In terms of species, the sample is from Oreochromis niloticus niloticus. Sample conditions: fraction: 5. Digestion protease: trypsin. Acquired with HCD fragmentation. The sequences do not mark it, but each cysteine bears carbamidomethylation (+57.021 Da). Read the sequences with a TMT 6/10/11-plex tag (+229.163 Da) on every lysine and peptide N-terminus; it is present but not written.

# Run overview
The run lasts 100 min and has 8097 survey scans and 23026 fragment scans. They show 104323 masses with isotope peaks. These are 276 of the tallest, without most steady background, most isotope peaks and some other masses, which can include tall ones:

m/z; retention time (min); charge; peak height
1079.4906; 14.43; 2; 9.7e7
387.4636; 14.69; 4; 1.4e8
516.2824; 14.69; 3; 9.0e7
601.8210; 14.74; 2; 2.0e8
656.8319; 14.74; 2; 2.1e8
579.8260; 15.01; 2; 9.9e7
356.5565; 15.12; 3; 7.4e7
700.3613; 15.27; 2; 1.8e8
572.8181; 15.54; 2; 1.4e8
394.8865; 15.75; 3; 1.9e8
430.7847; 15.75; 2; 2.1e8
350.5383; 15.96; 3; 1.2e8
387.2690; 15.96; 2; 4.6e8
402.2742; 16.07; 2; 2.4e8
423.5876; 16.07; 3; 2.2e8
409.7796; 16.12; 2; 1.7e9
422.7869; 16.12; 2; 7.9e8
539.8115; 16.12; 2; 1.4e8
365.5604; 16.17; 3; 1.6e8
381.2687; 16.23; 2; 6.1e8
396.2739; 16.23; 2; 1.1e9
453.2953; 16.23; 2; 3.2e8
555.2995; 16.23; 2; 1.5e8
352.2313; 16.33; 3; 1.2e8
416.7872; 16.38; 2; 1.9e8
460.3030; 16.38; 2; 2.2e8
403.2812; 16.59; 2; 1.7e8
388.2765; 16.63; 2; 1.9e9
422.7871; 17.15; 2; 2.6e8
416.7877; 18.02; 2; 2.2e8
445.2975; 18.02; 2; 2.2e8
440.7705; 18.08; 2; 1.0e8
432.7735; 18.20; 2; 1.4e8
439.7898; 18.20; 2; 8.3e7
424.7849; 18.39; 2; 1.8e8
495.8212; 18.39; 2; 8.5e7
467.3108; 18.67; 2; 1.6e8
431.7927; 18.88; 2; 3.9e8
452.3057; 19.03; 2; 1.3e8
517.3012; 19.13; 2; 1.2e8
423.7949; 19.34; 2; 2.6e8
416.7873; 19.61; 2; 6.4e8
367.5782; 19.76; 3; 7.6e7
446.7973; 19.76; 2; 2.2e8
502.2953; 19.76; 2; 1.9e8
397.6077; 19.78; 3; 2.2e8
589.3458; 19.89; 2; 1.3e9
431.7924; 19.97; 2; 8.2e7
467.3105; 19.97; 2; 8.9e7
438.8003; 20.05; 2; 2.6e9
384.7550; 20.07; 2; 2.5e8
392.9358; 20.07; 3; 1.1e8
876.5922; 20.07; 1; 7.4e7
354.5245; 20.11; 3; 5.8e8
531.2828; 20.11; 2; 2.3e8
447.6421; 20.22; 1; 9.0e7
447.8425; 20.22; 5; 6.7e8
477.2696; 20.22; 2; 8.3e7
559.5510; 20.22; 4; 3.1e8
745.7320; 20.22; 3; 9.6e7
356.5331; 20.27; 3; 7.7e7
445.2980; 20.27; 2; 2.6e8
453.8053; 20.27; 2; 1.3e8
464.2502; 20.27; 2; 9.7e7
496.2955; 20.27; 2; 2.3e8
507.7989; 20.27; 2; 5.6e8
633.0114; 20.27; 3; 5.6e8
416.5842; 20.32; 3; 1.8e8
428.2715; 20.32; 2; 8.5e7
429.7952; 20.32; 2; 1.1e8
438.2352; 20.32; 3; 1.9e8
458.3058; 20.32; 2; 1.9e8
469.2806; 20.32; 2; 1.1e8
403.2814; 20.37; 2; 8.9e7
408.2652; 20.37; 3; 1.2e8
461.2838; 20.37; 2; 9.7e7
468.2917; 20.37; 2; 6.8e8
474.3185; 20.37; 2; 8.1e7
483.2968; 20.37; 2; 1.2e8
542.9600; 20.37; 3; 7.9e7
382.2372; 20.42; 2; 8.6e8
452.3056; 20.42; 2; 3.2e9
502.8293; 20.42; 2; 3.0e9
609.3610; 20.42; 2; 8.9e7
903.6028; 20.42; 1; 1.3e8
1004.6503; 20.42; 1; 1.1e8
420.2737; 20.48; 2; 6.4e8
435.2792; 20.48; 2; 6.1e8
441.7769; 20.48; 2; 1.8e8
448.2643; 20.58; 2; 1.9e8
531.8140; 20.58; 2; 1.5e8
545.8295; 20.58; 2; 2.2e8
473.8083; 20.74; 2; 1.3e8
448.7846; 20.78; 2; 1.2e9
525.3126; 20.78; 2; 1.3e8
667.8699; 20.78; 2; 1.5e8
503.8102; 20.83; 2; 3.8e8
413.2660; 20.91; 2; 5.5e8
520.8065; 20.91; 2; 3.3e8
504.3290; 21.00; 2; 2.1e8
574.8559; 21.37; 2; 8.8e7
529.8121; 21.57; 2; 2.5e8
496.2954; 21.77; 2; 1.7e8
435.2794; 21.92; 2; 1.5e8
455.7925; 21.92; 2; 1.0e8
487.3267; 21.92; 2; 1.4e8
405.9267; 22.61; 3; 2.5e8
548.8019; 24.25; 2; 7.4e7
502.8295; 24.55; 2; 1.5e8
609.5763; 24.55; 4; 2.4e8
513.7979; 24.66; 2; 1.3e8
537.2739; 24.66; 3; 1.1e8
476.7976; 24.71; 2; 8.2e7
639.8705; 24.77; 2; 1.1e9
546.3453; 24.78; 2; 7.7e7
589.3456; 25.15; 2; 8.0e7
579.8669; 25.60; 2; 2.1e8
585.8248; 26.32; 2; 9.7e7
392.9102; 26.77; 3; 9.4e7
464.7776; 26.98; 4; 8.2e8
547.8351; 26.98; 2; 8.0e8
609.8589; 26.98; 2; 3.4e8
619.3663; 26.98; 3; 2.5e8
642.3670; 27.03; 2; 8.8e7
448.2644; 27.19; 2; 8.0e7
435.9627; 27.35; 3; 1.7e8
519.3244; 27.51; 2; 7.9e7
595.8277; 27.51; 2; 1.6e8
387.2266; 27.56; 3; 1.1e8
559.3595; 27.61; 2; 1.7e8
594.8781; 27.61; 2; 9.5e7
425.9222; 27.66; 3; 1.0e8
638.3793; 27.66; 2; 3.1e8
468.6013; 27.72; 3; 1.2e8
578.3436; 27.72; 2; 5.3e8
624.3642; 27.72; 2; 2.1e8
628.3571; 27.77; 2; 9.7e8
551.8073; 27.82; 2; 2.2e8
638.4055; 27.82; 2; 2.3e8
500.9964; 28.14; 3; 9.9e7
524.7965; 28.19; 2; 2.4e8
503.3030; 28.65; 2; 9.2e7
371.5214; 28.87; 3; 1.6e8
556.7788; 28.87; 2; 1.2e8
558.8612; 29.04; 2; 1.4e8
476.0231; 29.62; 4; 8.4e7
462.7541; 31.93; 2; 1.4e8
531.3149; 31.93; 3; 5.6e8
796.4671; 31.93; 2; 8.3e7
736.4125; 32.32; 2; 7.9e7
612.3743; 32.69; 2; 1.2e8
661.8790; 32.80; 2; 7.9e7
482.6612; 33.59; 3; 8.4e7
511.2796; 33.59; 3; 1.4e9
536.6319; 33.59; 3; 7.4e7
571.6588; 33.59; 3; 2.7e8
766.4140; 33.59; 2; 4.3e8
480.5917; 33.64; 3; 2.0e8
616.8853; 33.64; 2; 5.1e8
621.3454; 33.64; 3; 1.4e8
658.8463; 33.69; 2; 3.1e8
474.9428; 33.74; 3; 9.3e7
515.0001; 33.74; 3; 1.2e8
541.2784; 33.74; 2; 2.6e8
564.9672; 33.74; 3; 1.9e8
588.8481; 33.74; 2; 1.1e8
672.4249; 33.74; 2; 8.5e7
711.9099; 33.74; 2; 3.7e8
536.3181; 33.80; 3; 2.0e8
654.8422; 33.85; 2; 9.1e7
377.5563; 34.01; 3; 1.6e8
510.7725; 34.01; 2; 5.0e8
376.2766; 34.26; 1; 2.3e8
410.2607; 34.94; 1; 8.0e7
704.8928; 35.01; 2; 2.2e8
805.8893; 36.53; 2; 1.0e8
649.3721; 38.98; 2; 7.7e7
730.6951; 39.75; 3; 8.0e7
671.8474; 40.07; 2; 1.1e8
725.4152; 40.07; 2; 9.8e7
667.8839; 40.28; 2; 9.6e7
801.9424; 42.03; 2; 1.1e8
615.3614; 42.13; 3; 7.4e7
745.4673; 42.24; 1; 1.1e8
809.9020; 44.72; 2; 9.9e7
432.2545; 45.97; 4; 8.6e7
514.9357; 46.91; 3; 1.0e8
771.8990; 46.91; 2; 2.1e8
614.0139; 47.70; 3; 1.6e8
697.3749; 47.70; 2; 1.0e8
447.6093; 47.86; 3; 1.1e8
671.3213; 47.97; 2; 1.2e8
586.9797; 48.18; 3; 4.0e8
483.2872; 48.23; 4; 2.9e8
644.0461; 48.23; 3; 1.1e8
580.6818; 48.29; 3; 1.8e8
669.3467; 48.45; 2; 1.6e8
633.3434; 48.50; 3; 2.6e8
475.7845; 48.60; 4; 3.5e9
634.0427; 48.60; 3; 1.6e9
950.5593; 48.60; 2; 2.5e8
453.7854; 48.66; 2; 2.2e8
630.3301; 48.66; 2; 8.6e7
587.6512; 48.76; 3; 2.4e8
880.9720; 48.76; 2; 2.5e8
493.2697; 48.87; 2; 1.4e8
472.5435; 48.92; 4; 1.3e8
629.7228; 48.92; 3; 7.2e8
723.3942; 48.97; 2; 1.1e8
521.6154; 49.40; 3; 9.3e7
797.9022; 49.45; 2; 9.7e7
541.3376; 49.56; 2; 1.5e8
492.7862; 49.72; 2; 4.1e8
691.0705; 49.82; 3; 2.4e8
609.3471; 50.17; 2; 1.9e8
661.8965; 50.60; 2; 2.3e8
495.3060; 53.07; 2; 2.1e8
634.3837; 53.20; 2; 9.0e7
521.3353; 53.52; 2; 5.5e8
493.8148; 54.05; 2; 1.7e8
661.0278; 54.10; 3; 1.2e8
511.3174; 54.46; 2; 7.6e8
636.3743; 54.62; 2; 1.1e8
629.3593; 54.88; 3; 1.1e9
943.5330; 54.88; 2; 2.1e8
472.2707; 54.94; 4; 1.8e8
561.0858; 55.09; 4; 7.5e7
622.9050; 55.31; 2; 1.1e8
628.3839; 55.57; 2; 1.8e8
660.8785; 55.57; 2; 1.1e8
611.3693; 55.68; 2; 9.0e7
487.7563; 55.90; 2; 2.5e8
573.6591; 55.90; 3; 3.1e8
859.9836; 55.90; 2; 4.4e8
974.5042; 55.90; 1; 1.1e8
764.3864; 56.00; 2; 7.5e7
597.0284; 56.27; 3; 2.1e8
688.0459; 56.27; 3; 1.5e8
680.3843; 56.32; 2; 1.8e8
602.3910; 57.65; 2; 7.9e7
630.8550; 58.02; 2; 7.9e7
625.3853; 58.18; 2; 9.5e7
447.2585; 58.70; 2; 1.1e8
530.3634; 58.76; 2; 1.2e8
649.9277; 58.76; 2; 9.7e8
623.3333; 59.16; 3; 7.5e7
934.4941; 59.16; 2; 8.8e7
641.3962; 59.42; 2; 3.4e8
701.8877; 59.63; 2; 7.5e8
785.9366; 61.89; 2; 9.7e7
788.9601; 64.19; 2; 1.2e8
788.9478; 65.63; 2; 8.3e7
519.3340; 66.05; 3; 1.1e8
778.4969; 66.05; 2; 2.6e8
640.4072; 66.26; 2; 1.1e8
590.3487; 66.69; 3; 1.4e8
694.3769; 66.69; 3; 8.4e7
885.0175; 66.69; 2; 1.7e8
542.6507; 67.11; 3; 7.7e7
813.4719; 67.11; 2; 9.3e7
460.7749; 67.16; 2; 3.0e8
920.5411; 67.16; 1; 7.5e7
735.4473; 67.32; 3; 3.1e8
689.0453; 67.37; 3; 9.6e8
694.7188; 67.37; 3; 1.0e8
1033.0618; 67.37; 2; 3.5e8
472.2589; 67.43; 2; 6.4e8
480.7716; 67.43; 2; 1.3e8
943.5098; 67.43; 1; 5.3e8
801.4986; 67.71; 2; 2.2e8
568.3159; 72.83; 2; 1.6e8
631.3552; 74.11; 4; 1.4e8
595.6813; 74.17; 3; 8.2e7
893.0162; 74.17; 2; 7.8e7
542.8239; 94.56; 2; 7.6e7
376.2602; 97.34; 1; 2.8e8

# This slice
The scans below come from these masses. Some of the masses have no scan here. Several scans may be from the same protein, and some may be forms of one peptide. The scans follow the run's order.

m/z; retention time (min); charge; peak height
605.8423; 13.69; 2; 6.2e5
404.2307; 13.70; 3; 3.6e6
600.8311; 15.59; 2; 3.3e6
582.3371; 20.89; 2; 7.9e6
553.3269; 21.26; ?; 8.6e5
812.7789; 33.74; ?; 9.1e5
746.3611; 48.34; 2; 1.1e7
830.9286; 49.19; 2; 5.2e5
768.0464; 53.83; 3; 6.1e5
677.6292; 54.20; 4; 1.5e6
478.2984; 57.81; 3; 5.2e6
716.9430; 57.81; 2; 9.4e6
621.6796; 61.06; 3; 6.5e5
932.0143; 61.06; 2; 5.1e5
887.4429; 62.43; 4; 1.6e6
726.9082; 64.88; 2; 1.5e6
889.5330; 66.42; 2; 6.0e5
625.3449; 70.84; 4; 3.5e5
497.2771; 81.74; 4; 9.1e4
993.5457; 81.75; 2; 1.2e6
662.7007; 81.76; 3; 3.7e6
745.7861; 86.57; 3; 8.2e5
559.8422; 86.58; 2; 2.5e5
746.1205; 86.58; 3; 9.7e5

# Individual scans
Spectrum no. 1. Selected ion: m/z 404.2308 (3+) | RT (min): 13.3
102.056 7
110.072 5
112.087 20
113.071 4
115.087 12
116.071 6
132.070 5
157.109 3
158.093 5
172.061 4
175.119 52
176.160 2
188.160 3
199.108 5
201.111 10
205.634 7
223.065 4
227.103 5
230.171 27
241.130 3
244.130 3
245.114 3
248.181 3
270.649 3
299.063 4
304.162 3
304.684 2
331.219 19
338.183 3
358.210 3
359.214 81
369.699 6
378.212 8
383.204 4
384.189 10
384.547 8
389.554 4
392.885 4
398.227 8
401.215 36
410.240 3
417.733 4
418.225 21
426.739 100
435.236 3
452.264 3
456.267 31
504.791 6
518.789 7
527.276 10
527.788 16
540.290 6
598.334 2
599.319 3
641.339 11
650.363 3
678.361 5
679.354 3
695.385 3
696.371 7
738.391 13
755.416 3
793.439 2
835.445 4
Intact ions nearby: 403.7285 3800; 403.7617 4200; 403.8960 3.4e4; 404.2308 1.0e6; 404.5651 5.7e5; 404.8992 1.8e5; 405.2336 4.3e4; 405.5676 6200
Ion assignments: 175.119: y1, 304.162: y2, 401.215: y3, 201.111: y3^2+, 755.416: y6, 378.212: y6^2+, 426.739: y7^2+, 359.214: b1, 456.267: b2, 518.789: b7^2+, 157.109: y1-H2O, 158.093: y1-NH3, 383.204: y3-H2O, 384.189: y3-NH3, 540.290: y4-NH3, 270.649: y4-NH3^2+, 641.339: y5-NH3, 738.391: y6-NH3, 369.699: y6-NH3^2+, 835.445: y7-NH3, 417.733: y7-H2O^2+, 418.225: y7-NH3^2+, 793.439: b5-NH3, 331.219: a1, 398.227: p-H2O^3+, 199.108: internal PT, 227.103: internal PE, 452.264: internal PPTR, 678.361: internal PPTRPE, 102.056: imm. E, 112.087: imm. R-NH3, 230.171: whole tag
Best hit: EPPTRPER, firm, 99%
Protein: Neutrophil cytosolic factor 2 (ncf2, A0A669E4W5)

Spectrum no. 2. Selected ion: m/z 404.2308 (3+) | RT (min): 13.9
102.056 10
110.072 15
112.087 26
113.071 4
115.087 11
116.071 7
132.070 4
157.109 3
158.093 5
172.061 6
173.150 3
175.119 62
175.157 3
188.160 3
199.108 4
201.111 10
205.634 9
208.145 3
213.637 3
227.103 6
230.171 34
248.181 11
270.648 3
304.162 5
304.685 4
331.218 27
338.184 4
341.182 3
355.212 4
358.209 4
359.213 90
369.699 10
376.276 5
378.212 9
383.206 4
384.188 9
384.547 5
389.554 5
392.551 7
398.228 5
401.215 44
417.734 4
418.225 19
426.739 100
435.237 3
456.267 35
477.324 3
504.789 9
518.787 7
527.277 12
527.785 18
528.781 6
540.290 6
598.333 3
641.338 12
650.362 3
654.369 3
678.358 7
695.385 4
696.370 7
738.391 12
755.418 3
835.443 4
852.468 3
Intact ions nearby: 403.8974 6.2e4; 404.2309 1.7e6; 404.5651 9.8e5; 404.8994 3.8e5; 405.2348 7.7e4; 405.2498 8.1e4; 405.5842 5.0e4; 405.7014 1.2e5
The same precursor as scan 1. The peaks in common include scan 1's b7^2+, y1, y2, y3, y3^2+, y6, y6^2+ and y7^2+.
Ion assignments: 175.119: y1, 304.162: y2, 401.215: y3, 201.111: y3^2+, 755.418: y6, 378.212: y6^2+, 852.468: y7, 426.739: y7^2+, 359.213: b1, 456.267: b2, 654.369: b4, 518.787: b7^2+, 157.109: y1-H2O, 158.093: y1-NH3, 383.206: y3-H2O, 384.188: y3-NH3, 540.290: y4-NH3, 270.648: y4-NH3^2+, 641.338: y5-NH3, 738.391: y6-NH3, 369.699: y6-NH3^2+, 835.443: y7-NH3, 417.734: y7-H2O^2+, 418.225: y7-NH3^2+, 331.218: a1, 398.228: p-H2O^3+, 199.108: internal PT, 227.103: internal PE, 355.212: internal PTR, 678.358: internal PPTRPE, 102.056: imm. E, 112.087: imm. R-NH3, 230.171: whole tag
Best hit: EPPTRPER, firm, 99%
Protein: Neutrophil cytosolic factor 2 (ncf2, A0A669E4W5)

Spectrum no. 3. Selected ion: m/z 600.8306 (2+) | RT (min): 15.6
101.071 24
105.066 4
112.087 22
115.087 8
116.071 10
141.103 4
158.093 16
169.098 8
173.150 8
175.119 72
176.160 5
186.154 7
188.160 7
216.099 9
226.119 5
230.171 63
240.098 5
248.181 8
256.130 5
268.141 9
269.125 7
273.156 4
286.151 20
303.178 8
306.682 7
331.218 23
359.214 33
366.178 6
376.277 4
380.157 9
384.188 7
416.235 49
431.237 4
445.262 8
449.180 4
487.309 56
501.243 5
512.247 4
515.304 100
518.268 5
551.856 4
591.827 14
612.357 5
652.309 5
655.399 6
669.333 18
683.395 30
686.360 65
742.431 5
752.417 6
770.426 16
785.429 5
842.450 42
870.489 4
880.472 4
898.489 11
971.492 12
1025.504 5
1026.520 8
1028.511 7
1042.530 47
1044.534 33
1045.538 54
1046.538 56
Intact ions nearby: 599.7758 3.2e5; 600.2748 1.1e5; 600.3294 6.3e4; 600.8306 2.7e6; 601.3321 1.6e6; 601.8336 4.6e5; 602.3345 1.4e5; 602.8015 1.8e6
Ion assignments: 175.119: y1, 303.178: y2, 431.237: y3, 518.268: y4, 686.360: y6, 785.429: y7, 842.450: y8, 359.214: b1, 416.235: b2, 515.304: b3, 612.357: b4, 683.395: b5, 770.426: b6, 898.489: b7, 158.093: y1-NH3, 286.151: y2-NH3, 501.243: y4-NH3, 669.333: y6-NH3, 752.417: b6-H2O, 880.472: b7-H2O, 331.218: a1, 487.309: a3, 655.399: a5, 742.431: a6, 870.489: a7, 591.827: p-H2O^2+, 141.103: internal PA-CO, 169.098: internal PA, 216.099: internal SQ, 256.130: internal PAS, 384.188: internal PASQ, 512.247: internal PASQQ, 101.071: imm. Q, 112.087: imm. R-NH3, 230.171: whole tag
Best hit: EGVPASQQR, firm, 99%
Protein: ISG15 ubiquitin like modifier (LOC106098718, A0A669E2L8)

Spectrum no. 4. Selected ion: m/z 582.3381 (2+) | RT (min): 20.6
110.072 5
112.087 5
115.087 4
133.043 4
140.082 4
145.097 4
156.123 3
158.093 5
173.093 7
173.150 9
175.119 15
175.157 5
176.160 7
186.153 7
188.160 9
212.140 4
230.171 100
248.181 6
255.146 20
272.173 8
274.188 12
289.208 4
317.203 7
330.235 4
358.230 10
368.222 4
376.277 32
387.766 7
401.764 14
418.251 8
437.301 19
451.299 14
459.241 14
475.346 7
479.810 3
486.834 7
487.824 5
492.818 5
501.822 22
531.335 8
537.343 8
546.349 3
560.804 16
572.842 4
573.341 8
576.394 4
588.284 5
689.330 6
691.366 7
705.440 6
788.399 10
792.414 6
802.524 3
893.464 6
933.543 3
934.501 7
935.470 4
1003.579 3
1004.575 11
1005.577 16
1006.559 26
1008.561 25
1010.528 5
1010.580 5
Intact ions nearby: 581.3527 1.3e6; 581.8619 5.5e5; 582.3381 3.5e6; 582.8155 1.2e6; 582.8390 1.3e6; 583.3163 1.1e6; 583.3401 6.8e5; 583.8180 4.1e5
Ion assignments: 376.277: y1, 475.346: y2, 576.394: y3, 705.440: y4, 459.241: b3, 588.284: b4, 689.330: b5, 788.399: b6, 230.171: whole tag
Best hit: GGDETVK, good, 90%
Protein: DNA primase (PRIM1, A0A669C2K0)

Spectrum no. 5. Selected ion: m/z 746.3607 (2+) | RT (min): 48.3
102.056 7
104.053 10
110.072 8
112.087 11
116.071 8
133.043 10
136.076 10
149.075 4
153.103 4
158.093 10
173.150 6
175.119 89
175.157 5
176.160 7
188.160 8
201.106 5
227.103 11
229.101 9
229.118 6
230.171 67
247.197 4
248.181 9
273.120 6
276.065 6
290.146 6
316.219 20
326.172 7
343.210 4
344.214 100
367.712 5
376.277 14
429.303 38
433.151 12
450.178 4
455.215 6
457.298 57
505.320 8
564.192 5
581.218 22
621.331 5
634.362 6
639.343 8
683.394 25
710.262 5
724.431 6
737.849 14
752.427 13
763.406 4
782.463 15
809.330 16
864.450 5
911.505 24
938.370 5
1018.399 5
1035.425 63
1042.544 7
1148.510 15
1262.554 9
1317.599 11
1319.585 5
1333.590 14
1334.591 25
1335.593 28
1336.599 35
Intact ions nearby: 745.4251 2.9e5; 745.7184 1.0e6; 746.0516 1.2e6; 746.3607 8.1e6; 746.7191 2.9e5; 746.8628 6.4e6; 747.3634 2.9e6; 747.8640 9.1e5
Ion assignments: 175.119: y1, 290.146: y2, 450.178: y3, 581.218: y4, 710.262: y5, 809.330: y6, 938.370: y7, 1035.425: y8, 1148.510: y9, 344.214: b1, 457.298: b2, 683.394: b4, 782.463: b5, 911.505: b6, 1042.544: b7, 1317.599: b9, 158.093: y1-NH3, 273.120: y2-NH3, 433.151: y3-NH3, 564.192: y4-NH3, 1018.399: y8-NH3, 316.219: a1, 429.303: a2, 737.849: p-NH3^2+, 227.103: internal PE, 229.118: internal EV, 276.065: internal CD, 326.172: internal PEV, 455.215: internal PEVE, 102.056: imm. E, 104.053: imm. M, 112.087: imm. R-NH3, 133.043: imm. C(cam), 230.171: whole tag
Best hit: NLPEVEMCDR, firm, 99%
Protein: Ras suppressor protein 1 (RSU1, I3KD10)

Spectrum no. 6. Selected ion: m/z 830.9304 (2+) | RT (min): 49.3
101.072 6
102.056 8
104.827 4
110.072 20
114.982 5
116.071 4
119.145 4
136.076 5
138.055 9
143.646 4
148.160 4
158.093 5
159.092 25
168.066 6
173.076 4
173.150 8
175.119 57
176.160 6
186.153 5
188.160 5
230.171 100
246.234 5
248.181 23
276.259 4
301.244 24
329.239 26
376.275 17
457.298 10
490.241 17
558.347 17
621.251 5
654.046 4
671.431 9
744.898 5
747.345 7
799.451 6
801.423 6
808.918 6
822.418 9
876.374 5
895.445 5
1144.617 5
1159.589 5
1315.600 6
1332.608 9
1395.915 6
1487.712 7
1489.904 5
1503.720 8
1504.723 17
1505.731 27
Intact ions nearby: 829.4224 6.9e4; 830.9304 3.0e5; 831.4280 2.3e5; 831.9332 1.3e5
Ion assignments: 175.119: y1, 490.241: y3, 747.345: y5, 329.239: b1, 457.298: b2, 558.347: b3, 671.431: b4, 158.093: y1-NH3, 1315.600: y10-NH3, 301.244: a1, 822.418: p-NH3^2+, 101.072: imm. Q, 102.056: imm. E, 159.092: imm. W, 230.171: whole tag
Best hit: VQTLNEQEWER, good, 95%
Protein: PTPRF interacting protein alpha 1 (PPFIA1, A0A669CR40)

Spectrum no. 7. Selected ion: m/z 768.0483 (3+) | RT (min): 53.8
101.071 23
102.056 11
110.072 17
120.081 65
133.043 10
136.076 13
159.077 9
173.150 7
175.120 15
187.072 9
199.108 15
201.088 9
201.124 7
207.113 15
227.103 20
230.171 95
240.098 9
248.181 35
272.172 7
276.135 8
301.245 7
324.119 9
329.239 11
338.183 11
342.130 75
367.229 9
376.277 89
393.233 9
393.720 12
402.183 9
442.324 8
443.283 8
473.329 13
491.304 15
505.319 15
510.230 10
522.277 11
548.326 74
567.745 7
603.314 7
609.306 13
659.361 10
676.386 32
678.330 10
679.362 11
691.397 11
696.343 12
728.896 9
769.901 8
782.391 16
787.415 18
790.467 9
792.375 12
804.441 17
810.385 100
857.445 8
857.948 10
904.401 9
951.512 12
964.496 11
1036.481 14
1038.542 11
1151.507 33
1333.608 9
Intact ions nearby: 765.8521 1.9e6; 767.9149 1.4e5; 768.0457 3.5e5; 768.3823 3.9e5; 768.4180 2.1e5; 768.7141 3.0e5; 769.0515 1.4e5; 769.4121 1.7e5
Ion assignments: 376.277: y1, 491.304: y2, 548.326: y3, 676.386: y4, 804.441: y5, 951.512: y6, 1038.542: y7, 393.233: b1, 522.277: b2, 609.306: b3, 696.343: b4, 810.385: b5, 1036.481: b7, 1151.507: b8, 659.361: y4-NH3, 787.415: y5-NH3, 393.720: y5-H2O^2+, 678.330: b4-H2O, 792.375: b5-H2O, 1333.608: b10-H2O, 782.391: a5, 199.108: internal PE-CO, 201.124: internal LS, 227.103: internal PE, 276.135: internal FQ, 324.119: internal PED-H2O, 342.130: internal PED, 101.071: imm. Q, 102.056: imm. E, 120.081: imm. F, 136.076: imm. Y, 230.171: whole tag
Best hit: YESSNPEDLSFQQGDK, firm, 99%
Protein: Neutrophil cytosolic factor 2 (ncf2, A0A669E4W5)

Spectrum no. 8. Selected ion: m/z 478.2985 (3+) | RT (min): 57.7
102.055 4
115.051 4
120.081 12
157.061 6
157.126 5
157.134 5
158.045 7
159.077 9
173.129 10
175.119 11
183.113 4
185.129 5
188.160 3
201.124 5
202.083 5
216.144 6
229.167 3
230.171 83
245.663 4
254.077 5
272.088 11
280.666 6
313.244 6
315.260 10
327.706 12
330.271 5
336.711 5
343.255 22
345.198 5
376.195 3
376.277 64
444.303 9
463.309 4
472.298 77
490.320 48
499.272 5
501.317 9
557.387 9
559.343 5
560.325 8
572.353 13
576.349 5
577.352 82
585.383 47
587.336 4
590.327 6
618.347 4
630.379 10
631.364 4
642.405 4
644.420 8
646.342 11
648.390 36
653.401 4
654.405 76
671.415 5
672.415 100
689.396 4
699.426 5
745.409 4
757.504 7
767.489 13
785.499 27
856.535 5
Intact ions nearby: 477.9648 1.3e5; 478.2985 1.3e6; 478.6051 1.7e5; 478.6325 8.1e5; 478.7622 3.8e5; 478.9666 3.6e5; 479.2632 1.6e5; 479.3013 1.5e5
Ion assignments: 376.277: y1, 490.320: y2, 245.663: y2^2+, 577.352: y3, 648.390: y4, 343.255: b1, 472.298: b2, 585.383: b3, 672.415: b4, 785.499: b5, 856.535: b6, 559.343: y3-H2O, 560.325: y3-NH3, 280.666: y3-NH3^2+, 630.379: y4-H2O, 631.364: y4-NH3, 654.405: b4-H2O, 767.489: b5-H2O, 315.260: a1, 444.303: a2, 557.387: a3, 644.420: a4, 757.504: a5, 157.134: internal LA-CO, 159.077: internal AS, 173.129: internal IS-CO, 183.113: internal IS-H2O, 185.129: internal LA, 201.124: internal IS, 202.083: internal SN, 102.055: imm. E, 230.171: whole tag
Best hit: LEISLASNK, firm, 99%
Protein: Neutrophil cytosolic factor 2 (ncf2, A0A669E4W5)

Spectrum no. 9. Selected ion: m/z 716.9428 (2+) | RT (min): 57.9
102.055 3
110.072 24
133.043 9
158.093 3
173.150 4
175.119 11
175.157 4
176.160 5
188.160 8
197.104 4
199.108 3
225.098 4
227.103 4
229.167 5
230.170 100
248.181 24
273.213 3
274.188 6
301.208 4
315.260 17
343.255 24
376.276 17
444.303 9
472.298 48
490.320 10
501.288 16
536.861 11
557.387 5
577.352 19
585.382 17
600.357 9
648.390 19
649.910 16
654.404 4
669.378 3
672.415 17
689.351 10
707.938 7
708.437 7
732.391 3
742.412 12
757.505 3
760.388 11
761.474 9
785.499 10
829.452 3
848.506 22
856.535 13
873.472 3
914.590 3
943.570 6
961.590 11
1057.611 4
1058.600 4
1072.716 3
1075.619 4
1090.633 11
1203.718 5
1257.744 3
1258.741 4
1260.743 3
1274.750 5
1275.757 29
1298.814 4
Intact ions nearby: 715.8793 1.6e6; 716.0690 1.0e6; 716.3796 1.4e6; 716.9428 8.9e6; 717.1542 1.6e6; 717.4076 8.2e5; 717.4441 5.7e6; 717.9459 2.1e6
The same neutral mass as scan 8, in a different charge state and at about the same time. The peaks in common include scan 8's b3, b4, b5, b6, y1, y2, y3 and y4.
Ion assignments: 376.276: y1, 490.320: y2, 577.352: y3, 648.390: y4, 761.474: y5, 848.506: y6, 961.590: y7, 1090.633: y8, 343.255: b1, 472.298: b2, 585.382: b3, 672.415: b4, 785.499: b5, 856.535: b6, 943.570: b7, 1057.611: b8, 654.404: b4-H2O, 315.260: a1, 444.303: a2, 557.387: a3, 757.505: a5, 707.938: p-H2O^2+, 708.437: p-NH3^2+, 102.055: imm. E, 230.170: whole tag
Best hit: LEISLASNK, firm, 99%
Protein: Neutrophil cytosolic factor 2 (ncf2, A0A669E4W5)

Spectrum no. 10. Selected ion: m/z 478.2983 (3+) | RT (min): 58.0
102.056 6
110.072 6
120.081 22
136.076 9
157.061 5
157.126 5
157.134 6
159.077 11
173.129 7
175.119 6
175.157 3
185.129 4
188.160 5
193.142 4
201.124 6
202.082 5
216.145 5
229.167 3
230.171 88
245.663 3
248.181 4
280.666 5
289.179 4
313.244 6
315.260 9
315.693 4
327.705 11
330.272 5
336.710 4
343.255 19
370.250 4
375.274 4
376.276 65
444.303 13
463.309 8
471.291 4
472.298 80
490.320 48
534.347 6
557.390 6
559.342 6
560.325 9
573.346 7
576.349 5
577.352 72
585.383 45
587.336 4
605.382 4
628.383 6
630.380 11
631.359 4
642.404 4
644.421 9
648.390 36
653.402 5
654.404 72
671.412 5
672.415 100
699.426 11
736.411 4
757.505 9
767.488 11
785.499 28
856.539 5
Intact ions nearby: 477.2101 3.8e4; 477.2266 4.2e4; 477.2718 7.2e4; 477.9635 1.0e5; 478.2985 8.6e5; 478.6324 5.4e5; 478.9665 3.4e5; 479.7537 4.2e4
The same precursor as scan 8 and at about the same time. Recurring here: that scan's b4, b5, b6, y1, y2, y2^2+, y3 and y4.
Ion assignments: 376.276: y1, 490.320: y2, 245.663: y2^2+, 577.352: y3, 289.179: y3^2+, 648.390: y4, 343.255: b1, 472.298: b2, 585.383: b3, 672.415: b4, 785.499: b5, 856.539: b6, 559.342: y3-H2O, 560.325: y3-NH3, 280.666: y3-NH3^2+, 630.380: y4-H2O, 631.359: y4-NH3, 315.693: y4-H2O^2+, 654.404: b4-H2O, 767.488: b5-H2O, 315.260: a1, 444.303: a2, 557.390: a3, 644.421: a4, 757.505: a5, 157.134: internal LA-CO, 159.077: internal AS, 173.129: internal IS-CO, 185.129: internal LA, 201.124: internal IS, 202.082: internal SN, 102.056: imm. E, 230.171: whole tag
Best hit: LEISLASNK, firm, 99%
Protein: Neutrophil cytosolic factor 2 (ncf2, A0A669E4W5)

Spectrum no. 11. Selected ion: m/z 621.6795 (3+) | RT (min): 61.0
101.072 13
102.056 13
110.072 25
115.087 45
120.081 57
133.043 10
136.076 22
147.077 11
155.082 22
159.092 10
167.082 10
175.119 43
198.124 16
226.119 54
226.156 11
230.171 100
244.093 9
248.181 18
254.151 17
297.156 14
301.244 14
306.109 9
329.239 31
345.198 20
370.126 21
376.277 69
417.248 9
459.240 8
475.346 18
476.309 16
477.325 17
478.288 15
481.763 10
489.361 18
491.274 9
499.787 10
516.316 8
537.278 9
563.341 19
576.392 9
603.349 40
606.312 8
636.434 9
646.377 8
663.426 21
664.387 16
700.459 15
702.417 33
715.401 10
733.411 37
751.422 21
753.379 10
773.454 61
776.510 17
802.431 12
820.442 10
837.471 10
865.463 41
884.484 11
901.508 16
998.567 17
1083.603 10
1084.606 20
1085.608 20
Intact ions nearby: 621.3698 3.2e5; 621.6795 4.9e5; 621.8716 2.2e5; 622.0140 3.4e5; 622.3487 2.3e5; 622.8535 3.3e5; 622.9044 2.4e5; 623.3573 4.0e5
Ion assignments: 175.119: y1, 417.248: y3, 516.316: y4, 603.349: y5, 702.417: y6, 773.454: y7, 901.508: y8, 998.567: y9, 499.787: y9^2+, 329.239: b1, 476.309: b2, 563.341: b3, 664.387: b4, 751.422: b5, 865.463: b6, 884.484: y8-NH3, 491.274: y9-NH3^2+, 646.377: b4-H2O, 733.411: b5-H2O, 301.244: a1, 837.471: a6, 297.156: internal PQA, 101.072: imm. Q, 102.056: imm. E, 120.081: imm. F, 230.171: whole tag
Best hit: VFSTSNPQAVSVLER, firm, 99%
Protein: mitogen-activated protein kinase (MAPK12, A0A669F1T3)

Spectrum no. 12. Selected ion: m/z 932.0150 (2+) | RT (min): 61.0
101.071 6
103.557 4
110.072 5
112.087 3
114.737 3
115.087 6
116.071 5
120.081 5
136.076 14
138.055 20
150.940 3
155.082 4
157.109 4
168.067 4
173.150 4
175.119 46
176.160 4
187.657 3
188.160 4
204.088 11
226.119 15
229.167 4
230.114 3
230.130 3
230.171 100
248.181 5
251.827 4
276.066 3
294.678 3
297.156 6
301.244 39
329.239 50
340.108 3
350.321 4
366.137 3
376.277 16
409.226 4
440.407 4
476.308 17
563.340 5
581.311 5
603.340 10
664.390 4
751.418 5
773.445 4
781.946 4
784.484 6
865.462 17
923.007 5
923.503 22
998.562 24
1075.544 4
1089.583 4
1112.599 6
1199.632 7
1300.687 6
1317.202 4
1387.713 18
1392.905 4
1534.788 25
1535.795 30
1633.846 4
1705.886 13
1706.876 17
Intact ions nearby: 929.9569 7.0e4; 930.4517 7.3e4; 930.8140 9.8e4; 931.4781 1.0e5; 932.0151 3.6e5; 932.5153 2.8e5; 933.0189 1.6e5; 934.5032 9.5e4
The same neutral mass as scan 11, in a different charge state and at about the same time. Recurring here: that scan's b3, b4, b5, b6, y1, y5, y7 and y9.
Ion assignments: 175.119: y1, 603.340: y5, 773.445: y7, 998.562: y9, 1112.599: y10, 1199.632: y11, 1300.687: y12, 1387.713: y13, 1534.788: y14, 329.239: b1, 476.308: b2, 563.340: b3, 664.390: b4, 751.418: b5, 865.462: b6, 157.109: y1-H2O, 301.244: a1, 923.007: p-H2O^2+, 923.503: p-NH3^2+, 226.119: internal PQ, 297.156: internal PQA, 101.071: imm. Q, 112.087: imm. R-NH3, 120.081: imm. F, 230.171: whole tag, 1535.795: y14 isotope
Best hit: VFSTSNPQAVSVLER, firm, 99%
Protein: mitogen-activated protein kinase (MAPK12, A0A669F1T3)

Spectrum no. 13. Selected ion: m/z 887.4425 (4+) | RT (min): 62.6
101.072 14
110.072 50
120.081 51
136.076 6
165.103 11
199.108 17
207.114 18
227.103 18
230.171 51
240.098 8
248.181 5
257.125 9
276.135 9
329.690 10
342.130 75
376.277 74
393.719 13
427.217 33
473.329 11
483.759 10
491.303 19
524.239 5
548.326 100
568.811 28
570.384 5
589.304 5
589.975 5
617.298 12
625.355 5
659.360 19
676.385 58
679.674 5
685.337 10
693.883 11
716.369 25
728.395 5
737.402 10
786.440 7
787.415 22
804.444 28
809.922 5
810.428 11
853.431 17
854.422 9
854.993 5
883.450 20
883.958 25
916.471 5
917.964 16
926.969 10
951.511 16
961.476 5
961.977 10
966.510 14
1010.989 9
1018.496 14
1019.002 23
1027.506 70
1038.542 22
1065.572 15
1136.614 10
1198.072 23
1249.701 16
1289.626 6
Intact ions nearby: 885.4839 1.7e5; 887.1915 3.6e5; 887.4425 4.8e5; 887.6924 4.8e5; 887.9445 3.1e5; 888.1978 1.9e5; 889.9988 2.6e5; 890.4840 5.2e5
Ion assignments: 376.277: y1, 491.303: y2, 548.326: y3, 676.385: y4, 804.444: y5, 951.511: y6, 1038.542: y7, 617.298: b3, 716.369: b4, 853.431: b5, 427.217: b5^2+, 966.510: b6, 483.759: b6^2+, 1065.572: b7, 1136.614: b8, 568.811: b8^2+, 1249.701: b9, 625.355: b9^2+, 693.883: b10^2+, 737.402: b11^2+, 883.450: b13^2+, 589.304: b13^3+, 926.969: b14^2+, 1027.506: b16^2+, 685.337: b16^3+, 1198.072: b19^2+, 659.360: y4-NH3, 329.690: y4-H2O^2+, 787.415: y5-NH3, 393.719: y5-H2O^2+, 728.395: b11-H2O^2+, 809.922: b12-H2O^2+, 917.964: b14-H2O^2+, 961.476: b15-H2O^2+, 1018.496: b16-H2O^2+, 1019.002: b16-NH3^2+, 199.108: internal PE-CO, 227.103: internal PE, 257.125: internal QQ, 276.135: internal FQ, 342.130: internal PED, 101.072: imm. Q, 110.072: imm. H, 120.081: imm. F, 136.076: imm. Y, 230.171: whole tag, 810.428: b12-H2O^2+ isotope, 883.958: b13^2+ isotope, 961.977: b15-H2O^2+ isotope
Best hit: EEEVHLVALHSYESSNPEDLSFQQGDK picked at isotope +1, firm, 99%
Protein: Neutrophil cytosolic factor 2 (ncf2, A0A669E4W5)

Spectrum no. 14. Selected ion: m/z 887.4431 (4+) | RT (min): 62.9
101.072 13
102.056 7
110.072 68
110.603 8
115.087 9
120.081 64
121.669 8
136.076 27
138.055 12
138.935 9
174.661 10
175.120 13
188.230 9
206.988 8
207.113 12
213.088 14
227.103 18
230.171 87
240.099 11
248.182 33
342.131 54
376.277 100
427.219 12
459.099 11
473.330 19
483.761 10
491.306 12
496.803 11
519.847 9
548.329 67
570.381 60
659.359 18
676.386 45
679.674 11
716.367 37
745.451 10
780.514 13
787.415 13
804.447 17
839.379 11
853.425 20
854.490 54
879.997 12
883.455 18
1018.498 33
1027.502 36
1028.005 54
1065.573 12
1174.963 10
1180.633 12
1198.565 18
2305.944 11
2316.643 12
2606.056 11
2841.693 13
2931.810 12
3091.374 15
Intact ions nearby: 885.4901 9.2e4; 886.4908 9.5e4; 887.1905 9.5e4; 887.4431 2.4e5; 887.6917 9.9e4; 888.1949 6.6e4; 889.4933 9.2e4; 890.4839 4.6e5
Ion assignments: 376.277: y1, 491.306: y2, 548.329: y3, 676.386: y4, 804.447: y5, 716.367: b4, 853.425: b5, 427.219: b5^2+, 483.761: b6^2+, 1065.573: b7, 883.455: b13^2+, 1028.005: b16^2+, 1198.565: b19^2+, 659.359: y4-NH3, 787.415: y5-NH3, 213.088: internal N[Deamidated]P, 227.103: internal PE, 342.131: internal N[Deamidated]PE, 101.072: imm. Q, 102.056: imm. E, 110.072: imm. H, 120.081: imm. F, 136.076: imm. Y, 230.171: whole tag
Best hit: EEEVHLVALHSYESSN[Deamidated]PEDLSFQQGDK, tentative, 45%; else EEEVHLVALHSYESSNPEDLSFQQGDK picked at isotope +1, tentative, 40%
Protein: Neutrophil cytosolic factor 2 (ncf2, A0A669E4W5)

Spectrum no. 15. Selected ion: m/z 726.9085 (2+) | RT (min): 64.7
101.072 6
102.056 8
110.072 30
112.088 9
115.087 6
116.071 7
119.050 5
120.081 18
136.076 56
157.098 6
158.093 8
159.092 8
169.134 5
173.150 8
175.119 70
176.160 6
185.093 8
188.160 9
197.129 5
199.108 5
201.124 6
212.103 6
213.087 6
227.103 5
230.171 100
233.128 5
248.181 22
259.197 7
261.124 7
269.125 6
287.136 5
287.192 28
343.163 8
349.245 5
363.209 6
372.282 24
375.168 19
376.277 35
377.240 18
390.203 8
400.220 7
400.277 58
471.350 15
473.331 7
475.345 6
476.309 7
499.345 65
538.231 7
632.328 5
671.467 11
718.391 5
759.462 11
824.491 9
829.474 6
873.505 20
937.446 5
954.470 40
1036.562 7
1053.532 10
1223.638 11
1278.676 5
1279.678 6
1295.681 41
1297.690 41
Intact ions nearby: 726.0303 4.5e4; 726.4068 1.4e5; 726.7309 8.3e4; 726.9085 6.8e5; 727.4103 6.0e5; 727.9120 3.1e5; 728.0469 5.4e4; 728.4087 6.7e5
Ion assignments: 175.119: y1, 954.470: y7, 1053.532: y8, 287.192: b1, 400.277: b2, 499.345: b3, 759.462: b5, 873.505: b6, 1036.562: b7, 158.093: y1-NH3, 287.136: y2-NH3, 400.220: y3-NH3, 937.446: y7-NH3, 259.197: a1, 372.282: a2, 471.350: a3, 718.391: p-NH3^2+, 169.134: internal VP-CO, 197.129: internal VP, 233.128: internal PY-CO, 261.124: internal PY, 375.168: internal PYN, 538.231: internal PYNY, 102.056: imm. E, 112.088: imm. R-NH3, 136.076: imm. Y, 230.171: whole tag
Best hit: GLVPYNYLER, firm, 99%
Protein: Neutrophil cytosolic factor 2 (ncf2, A0A669E4W5)

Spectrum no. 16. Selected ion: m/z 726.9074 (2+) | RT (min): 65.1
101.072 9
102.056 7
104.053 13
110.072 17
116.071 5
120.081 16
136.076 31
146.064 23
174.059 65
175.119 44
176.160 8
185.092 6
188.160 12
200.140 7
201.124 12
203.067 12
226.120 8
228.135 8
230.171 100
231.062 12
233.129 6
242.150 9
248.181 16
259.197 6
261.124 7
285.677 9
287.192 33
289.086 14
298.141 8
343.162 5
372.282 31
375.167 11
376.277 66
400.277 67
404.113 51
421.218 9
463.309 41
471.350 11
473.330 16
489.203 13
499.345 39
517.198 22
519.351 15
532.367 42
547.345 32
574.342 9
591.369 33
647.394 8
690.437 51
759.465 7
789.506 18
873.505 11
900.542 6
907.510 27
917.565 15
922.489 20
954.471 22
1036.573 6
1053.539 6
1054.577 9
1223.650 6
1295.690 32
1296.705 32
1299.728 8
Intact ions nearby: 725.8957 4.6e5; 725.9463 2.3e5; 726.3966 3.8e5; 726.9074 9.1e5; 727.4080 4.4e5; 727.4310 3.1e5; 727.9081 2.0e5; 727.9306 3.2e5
The same precursor as scan 15 and at about the same time. Shared peaks include scan 15's b2, b3, b5, b6, b7, y1, y7 and y8.
Ion assignments: 175.119: y1, 954.471: y7, 1053.539: y8, 287.192: b1, 400.277: b2, 499.345: b3, 759.465: b5, 873.505: b6, 1036.573: b7, 259.197: a1, 372.282: a2, 471.350: a3, 375.167: internal PYN, 102.056: imm. E, 136.076: imm. Y, 230.171: whole tag
Best hit: GLVPYNYLER, firm, 99%
Protein: Neutrophil cytosolic factor 2 (ncf2, A0A669E4W5)
Looks chimeric with: GLFPYDGVK, 2+, precursor 727.43. Ions: 376.277: y1, 532.367: y3, 547.345: b3, 647.394: y4, 907.510: y6, 922.489: b6, 1054.577: y7

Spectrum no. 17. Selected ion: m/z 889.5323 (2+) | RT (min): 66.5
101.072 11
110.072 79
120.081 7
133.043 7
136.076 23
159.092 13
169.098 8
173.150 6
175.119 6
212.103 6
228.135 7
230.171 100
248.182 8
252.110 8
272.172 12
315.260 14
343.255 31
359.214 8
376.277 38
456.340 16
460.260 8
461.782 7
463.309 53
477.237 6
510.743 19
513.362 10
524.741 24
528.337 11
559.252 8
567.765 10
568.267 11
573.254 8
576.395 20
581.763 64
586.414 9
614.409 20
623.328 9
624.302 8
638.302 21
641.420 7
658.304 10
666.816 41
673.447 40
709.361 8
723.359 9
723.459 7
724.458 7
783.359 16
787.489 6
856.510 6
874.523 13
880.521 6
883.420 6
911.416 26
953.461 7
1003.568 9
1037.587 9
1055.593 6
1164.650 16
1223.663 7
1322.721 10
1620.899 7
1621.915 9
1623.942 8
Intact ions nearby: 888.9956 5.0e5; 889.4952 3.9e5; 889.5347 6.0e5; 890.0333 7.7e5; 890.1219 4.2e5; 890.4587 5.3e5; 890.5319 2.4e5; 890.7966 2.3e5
Ion assignments: 376.277: y1, 463.309: y2, 576.395: y3, 723.459: y4, 1164.650: y8, 1322.721: y10, 343.255: b1, 456.340: b2, 513.362: b3, 614.409: b4, 1055.593: b8, 1037.587: b8-H2O, 315.260: a1, 586.414: a4, 880.521: p-H2O^2+, 477.237: internal EFIS, 101.072: imm. Q, 120.081: imm. F, 230.171: whole tag
Best hit: LIGTPSQEFISK, firm, 99%
Protein: mitogen-activated protein kinase (MAPK12, A0A669F1T3)

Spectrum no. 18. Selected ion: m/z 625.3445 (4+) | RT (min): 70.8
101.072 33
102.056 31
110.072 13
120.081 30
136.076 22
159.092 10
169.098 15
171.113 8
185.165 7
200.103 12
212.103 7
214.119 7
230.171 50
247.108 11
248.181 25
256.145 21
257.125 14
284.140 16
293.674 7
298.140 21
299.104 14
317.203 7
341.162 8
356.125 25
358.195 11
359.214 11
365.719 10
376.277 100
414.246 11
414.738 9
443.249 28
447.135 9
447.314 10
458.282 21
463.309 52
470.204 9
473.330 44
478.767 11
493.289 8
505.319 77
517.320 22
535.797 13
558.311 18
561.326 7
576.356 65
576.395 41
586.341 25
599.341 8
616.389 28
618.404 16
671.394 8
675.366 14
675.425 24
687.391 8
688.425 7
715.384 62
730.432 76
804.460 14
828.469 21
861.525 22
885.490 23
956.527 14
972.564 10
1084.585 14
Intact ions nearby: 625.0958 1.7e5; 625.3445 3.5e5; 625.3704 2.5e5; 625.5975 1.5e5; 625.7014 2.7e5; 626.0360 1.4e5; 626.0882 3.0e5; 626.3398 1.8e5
Ion assignments: 376.277: y1, 505.319: y2, 576.356: y3, 675.425: y4, 972.564: y7, 359.214: b1, 458.282: b2, 586.341: b3, 715.384: b4, 828.469: b5, 885.490: b6, 956.527: b7, 1084.585: b8, 687.391: a4, 257.125: internal GAQ, 298.140: internal PAE, 101.072: imm. Q, 102.056: imm. E, 230.171: whole tag
Best hit: EVQELGAQIVDNPAEVAEK picked at isotope +1, good, 85%; else EVQELGAQIVDN[Deamidated]PAEVAEK, speculative, 15%
Protein: 3-hydroxyisobutyrate dehydrogenase (HIBADH, I3J4B3)

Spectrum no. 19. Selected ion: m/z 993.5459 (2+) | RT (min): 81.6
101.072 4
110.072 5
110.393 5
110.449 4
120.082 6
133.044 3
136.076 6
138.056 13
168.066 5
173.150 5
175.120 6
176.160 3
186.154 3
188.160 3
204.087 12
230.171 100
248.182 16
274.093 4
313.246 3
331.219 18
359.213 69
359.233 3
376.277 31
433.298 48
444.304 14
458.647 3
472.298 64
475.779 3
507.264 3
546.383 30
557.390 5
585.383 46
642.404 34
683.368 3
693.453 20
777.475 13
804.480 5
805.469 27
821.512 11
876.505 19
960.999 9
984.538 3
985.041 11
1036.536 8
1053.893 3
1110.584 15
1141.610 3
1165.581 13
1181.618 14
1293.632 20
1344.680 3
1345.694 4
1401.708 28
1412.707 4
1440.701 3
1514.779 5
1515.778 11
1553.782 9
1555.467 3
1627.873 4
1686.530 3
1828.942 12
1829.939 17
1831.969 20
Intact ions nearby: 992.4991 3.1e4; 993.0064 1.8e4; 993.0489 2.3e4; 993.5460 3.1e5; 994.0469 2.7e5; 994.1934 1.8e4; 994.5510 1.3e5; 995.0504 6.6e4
Ion assignments: 376.277: y1, 433.298: y2, 546.383: y3, 693.453: y4, 821.512: y5, 475.779: y6^2+, 1110.584: y7, 1181.618: y8, 1344.680: y9, 1401.708: y10, 1514.779: y11, 1627.873: y12, 359.213: b1, 472.298: b2, 585.383: b3, 642.404: b4, 805.469: b5, 876.505: b6, 1036.536: b7, 1165.581: b8, 1293.632: b9, 1440.701: b10, 1553.782: b11, 804.480: y5-NH3, 331.219: a1, 444.304: a2, 557.390: a3, 777.475: a5, 1412.707: a10, 984.538: p-H2O^2+, 985.041: p-NH3^2+, 101.072: imm. Q, 120.082: imm. F, 133.044: imm. C(cam), 136.076: imm. Y, 230.171: whole tag, 1345.694: y9 isotope
Best hit: ELLGYACEQFLGK, firm, 99%
Protein: Flotillin (FLOT2, A0A669EI45)

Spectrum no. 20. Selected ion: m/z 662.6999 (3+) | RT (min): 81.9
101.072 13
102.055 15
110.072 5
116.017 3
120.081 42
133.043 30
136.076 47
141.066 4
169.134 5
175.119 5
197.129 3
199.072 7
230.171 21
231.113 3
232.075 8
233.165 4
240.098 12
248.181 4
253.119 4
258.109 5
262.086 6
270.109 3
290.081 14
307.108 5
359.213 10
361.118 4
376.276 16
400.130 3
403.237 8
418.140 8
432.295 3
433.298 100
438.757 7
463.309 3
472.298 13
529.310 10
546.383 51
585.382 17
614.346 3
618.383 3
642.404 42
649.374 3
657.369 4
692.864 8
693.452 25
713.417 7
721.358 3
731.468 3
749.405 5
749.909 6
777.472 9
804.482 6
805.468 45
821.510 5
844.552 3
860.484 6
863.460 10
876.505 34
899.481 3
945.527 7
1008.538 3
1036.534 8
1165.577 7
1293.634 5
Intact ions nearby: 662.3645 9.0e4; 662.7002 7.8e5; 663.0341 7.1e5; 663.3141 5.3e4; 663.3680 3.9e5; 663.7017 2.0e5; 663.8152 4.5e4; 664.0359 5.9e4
Same neutral mass as scan 19, in a different charge state and at about the same time. Recurring here: scan 19's b7, b8, b9, y1, y2, y3, y4 and y5.
Ion assignments: 376.276: y1, 433.298: y2, 546.383: y3, 693.452: y4, 821.510: y5, 359.213: b1, 472.298: b2, 585.382: b3, 642.404: b4, 805.468: b5, 876.505: b6, 1036.534: b7, 1165.577: b8, 1293.634: b9, 804.482: y5-NH3, 777.472: a5, 1008.538: a7, 232.075: internal AC, 240.098: internal EQ-H2O, 258.109: internal EQ, 262.086: internal CE-CO, 290.081: internal CE, 361.118: internal ACE, 400.130: internal CEQ-H2O, 418.140: internal CEQ, 101.072: imm. Q, 102.055: imm. E, 120.081: imm. F, 133.043: imm. C(cam), 136.076: imm. Y, 230.171: whole tag
Best hit: ELLGYACEQFLGK, firm, 99%
Protein: Flotillin (FLOT2, A0A669EI45)

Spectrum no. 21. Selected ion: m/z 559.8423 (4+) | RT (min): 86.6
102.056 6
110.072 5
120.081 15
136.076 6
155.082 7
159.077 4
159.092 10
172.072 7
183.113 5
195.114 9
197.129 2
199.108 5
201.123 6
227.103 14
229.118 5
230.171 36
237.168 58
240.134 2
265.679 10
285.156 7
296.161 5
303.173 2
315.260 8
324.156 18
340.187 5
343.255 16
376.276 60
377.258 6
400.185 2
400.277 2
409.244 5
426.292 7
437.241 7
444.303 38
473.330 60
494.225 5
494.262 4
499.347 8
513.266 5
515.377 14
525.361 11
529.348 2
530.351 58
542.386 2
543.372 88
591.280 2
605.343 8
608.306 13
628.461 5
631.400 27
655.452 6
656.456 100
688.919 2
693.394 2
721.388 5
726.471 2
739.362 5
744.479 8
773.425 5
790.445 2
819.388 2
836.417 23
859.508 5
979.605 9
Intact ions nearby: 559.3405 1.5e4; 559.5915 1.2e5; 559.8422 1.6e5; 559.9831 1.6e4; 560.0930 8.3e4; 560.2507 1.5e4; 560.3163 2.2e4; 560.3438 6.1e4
Ion assignments: 376.276: y1, 473.330: y2, 237.168: y2^2+, 530.351: y3, 265.679: y3^2+, 631.400: y4, 744.479: y5, 859.508: y6, 693.394: y11^2+, 790.445: y13^2+, 343.255: b1, 444.303: b2, 543.372: b3, 656.456: b4, 979.605: b7, 726.471: y5-H2O, 426.292: b2-H2O, 525.361: b3-H2O, 315.260: a1, 515.377: a3, 628.461: a4, 155.082: internal GP, 159.077: internal TG, 172.072: internal GN, 183.113: internal TV-H2O, 195.114: internal PP, 199.108: internal PE-CO, 201.123: internal TV, 227.103: internal PE, 229.118: internal LD, 285.156: internal LGN, 324.156: internal PPE, 340.187: internal PEL, 400.185: internal GNLD, 437.241: internal LPPE, 494.262: internal PPELG, 608.306: internal PPELGN, 102.056: imm. E, 230.171: whole tag
Best hit: LTVLPPELGNLDLTGPK picked at isotope +1, firm, 99%
Protein: Ras suppressor protein 1 (RSU1, I3KD10)

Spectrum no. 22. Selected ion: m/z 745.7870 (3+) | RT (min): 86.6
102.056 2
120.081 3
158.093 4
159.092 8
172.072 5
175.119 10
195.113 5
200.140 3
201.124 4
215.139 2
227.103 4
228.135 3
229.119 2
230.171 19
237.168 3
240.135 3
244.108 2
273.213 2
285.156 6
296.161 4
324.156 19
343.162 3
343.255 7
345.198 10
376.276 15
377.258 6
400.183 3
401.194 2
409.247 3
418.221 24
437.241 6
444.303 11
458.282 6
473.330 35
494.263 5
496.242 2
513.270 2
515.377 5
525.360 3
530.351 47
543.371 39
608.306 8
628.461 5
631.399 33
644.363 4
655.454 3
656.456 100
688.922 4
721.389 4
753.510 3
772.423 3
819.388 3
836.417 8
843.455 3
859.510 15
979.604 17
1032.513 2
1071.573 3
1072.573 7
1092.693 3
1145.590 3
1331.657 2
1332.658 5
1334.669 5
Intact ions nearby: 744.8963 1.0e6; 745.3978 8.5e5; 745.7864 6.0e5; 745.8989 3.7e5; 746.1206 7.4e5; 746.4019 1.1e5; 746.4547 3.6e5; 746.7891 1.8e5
Ion assignments: 376.276: y1, 473.330: y2, 237.168: y2^2+, 530.351: y3, 631.399: y4, 859.510: y6, 343.255: b1, 444.303: b2, 543.371: b3, 656.456: b4, 753.510: b5, 979.604: b7, 1092.693: b8, 525.360: b3-H2O, 515.377: a3, 628.461: a4, 172.072: internal GN, 195.113: internal PP, 200.140: internal NL-CO, 201.124: internal TV, 215.139: internal LT, 227.103: internal PE, 228.135: internal NL, 229.119: internal LD, 285.156: internal LGN, 324.156: internal PPE, 343.162: internal NLD, 400.183: internal GNLD, 437.241: internal LPPE, 494.263: internal PPELG, 608.306: internal PPELGN, 102.056: imm. E, 230.171: whole tag
Best hit: LTVLPPELGNLDLTGPK, firm, 99%
Protein: Ras suppressor protein 1 (RSU1, I3KD10)

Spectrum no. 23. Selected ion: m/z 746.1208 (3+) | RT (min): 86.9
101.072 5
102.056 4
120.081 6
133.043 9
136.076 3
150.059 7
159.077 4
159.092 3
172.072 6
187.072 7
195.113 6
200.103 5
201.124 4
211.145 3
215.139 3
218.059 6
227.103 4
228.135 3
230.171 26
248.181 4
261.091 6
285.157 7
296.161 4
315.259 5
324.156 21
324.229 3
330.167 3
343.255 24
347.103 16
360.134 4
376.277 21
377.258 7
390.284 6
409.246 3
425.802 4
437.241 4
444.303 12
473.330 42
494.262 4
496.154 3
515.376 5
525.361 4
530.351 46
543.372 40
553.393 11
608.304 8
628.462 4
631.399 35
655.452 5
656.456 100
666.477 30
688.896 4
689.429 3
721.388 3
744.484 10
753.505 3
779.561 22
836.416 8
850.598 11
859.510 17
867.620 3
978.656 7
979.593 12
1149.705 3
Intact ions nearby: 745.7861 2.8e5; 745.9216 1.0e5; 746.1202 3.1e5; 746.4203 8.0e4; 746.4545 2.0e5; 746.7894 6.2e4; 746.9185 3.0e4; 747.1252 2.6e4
Ion assignments: 376.277: y1, 473.330: y2, 530.351: y3, 631.399: y4, 744.484: y5, 859.510: y6, 343.255: b1, 444.303: b2, 543.372: b3, 656.456: b4, 753.505: b5, 1149.705: b9, 525.361: b3-H2O, 315.259: a1, 515.376: a3, 628.462: a4, 159.077: internal TG, 172.072: internal GN, 195.113: internal PP, 201.124: internal TV, 211.145: internal LP, 215.139: internal LT, 227.103: internal PE, 228.135: internal NL, 285.157: internal LGN, 324.156: internal PPE, 330.167: internal DLT, 437.241: internal LPPE, 494.262: internal PPELG, 608.304: internal PPELGN, 102.056: imm. E, 230.171: whole tag
Best hit: LTVLPPELGNLDLTGPK picked at isotope +1, firm, 99%
Protein: Ras suppressor protein 1 (RSU1, I3KD10)

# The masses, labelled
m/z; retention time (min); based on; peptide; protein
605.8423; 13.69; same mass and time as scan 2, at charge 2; EPPTRPER; ncf2
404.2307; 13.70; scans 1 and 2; EPPTRPER; ncf2
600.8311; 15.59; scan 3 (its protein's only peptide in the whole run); EGVPASQQR; ISG15 ubiquitin like modifier (A0A669E2L8) (rests on one peptide)
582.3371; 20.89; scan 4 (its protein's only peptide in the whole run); GGDETVK; PRIM1 (rests on one peptide)
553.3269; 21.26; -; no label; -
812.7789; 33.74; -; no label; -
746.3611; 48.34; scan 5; NLPEVEMCDR; RSU1
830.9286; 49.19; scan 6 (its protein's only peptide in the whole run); VQTLNEQEWER; PPFIA1 (rests on one peptide)
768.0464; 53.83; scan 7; YESSNPEDLSFQQGDK; ncf2
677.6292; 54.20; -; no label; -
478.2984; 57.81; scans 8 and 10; LEISLASNK; ncf2
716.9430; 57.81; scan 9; LEISLASNK; ncf2
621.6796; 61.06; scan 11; VFSTSNPQAVSVLER; MAPK12
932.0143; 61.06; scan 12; VFSTSNPQAVSVLER; MAPK12
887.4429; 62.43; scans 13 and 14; EEEVHLVALHSYESSNPEDLSFQQGDK picked at isotope +1; ncf2
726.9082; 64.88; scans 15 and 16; GLVPYNYLER; ncf2
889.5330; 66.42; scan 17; LIGTPSQEFISK; MAPK12
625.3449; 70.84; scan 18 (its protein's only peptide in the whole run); EVQELGAQIVDNPAEVAEK picked at isotope +1; HIBADH (rests on one peptide)
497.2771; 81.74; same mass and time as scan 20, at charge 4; ELLGYACEQFLGK; FLOT2
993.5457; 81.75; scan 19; ELLGYACEQFLGK; FLOT2
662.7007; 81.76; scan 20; ELLGYACEQFLGK; FLOT2
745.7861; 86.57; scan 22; LTVLPPELGNLDLTGPK; RSU1
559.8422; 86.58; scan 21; LTVLPPELGNLDLTGPK picked at isotope +1; RSU1
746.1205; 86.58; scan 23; LTVLPPELGNLDLTGPK picked at isotope +1; RSU1

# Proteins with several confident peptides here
- Scans 1, 2, 7, 8, 9, 10, 13, 14, 15 and 16: 5 peptides of Neutrophil cytosolic factor 2 (ncf2, A0A669E4W5). These scans cover residues 290-308, 319-326 and 430-456 of its 492 residues.
- Scans 5, 21, 22 and 23: 2 peptides of Ras suppressor protein 1 (RSU1, I3KD10). These scans cover residues 22-31 and 198-214 of its 283 residues.
- Scans 11, 12 and 17: 2 peptides of mitogen-activated protein kinase (MAPK12, A0A669F1T3). These scans cover residues 240-251 and 275-289 of its 366 residues.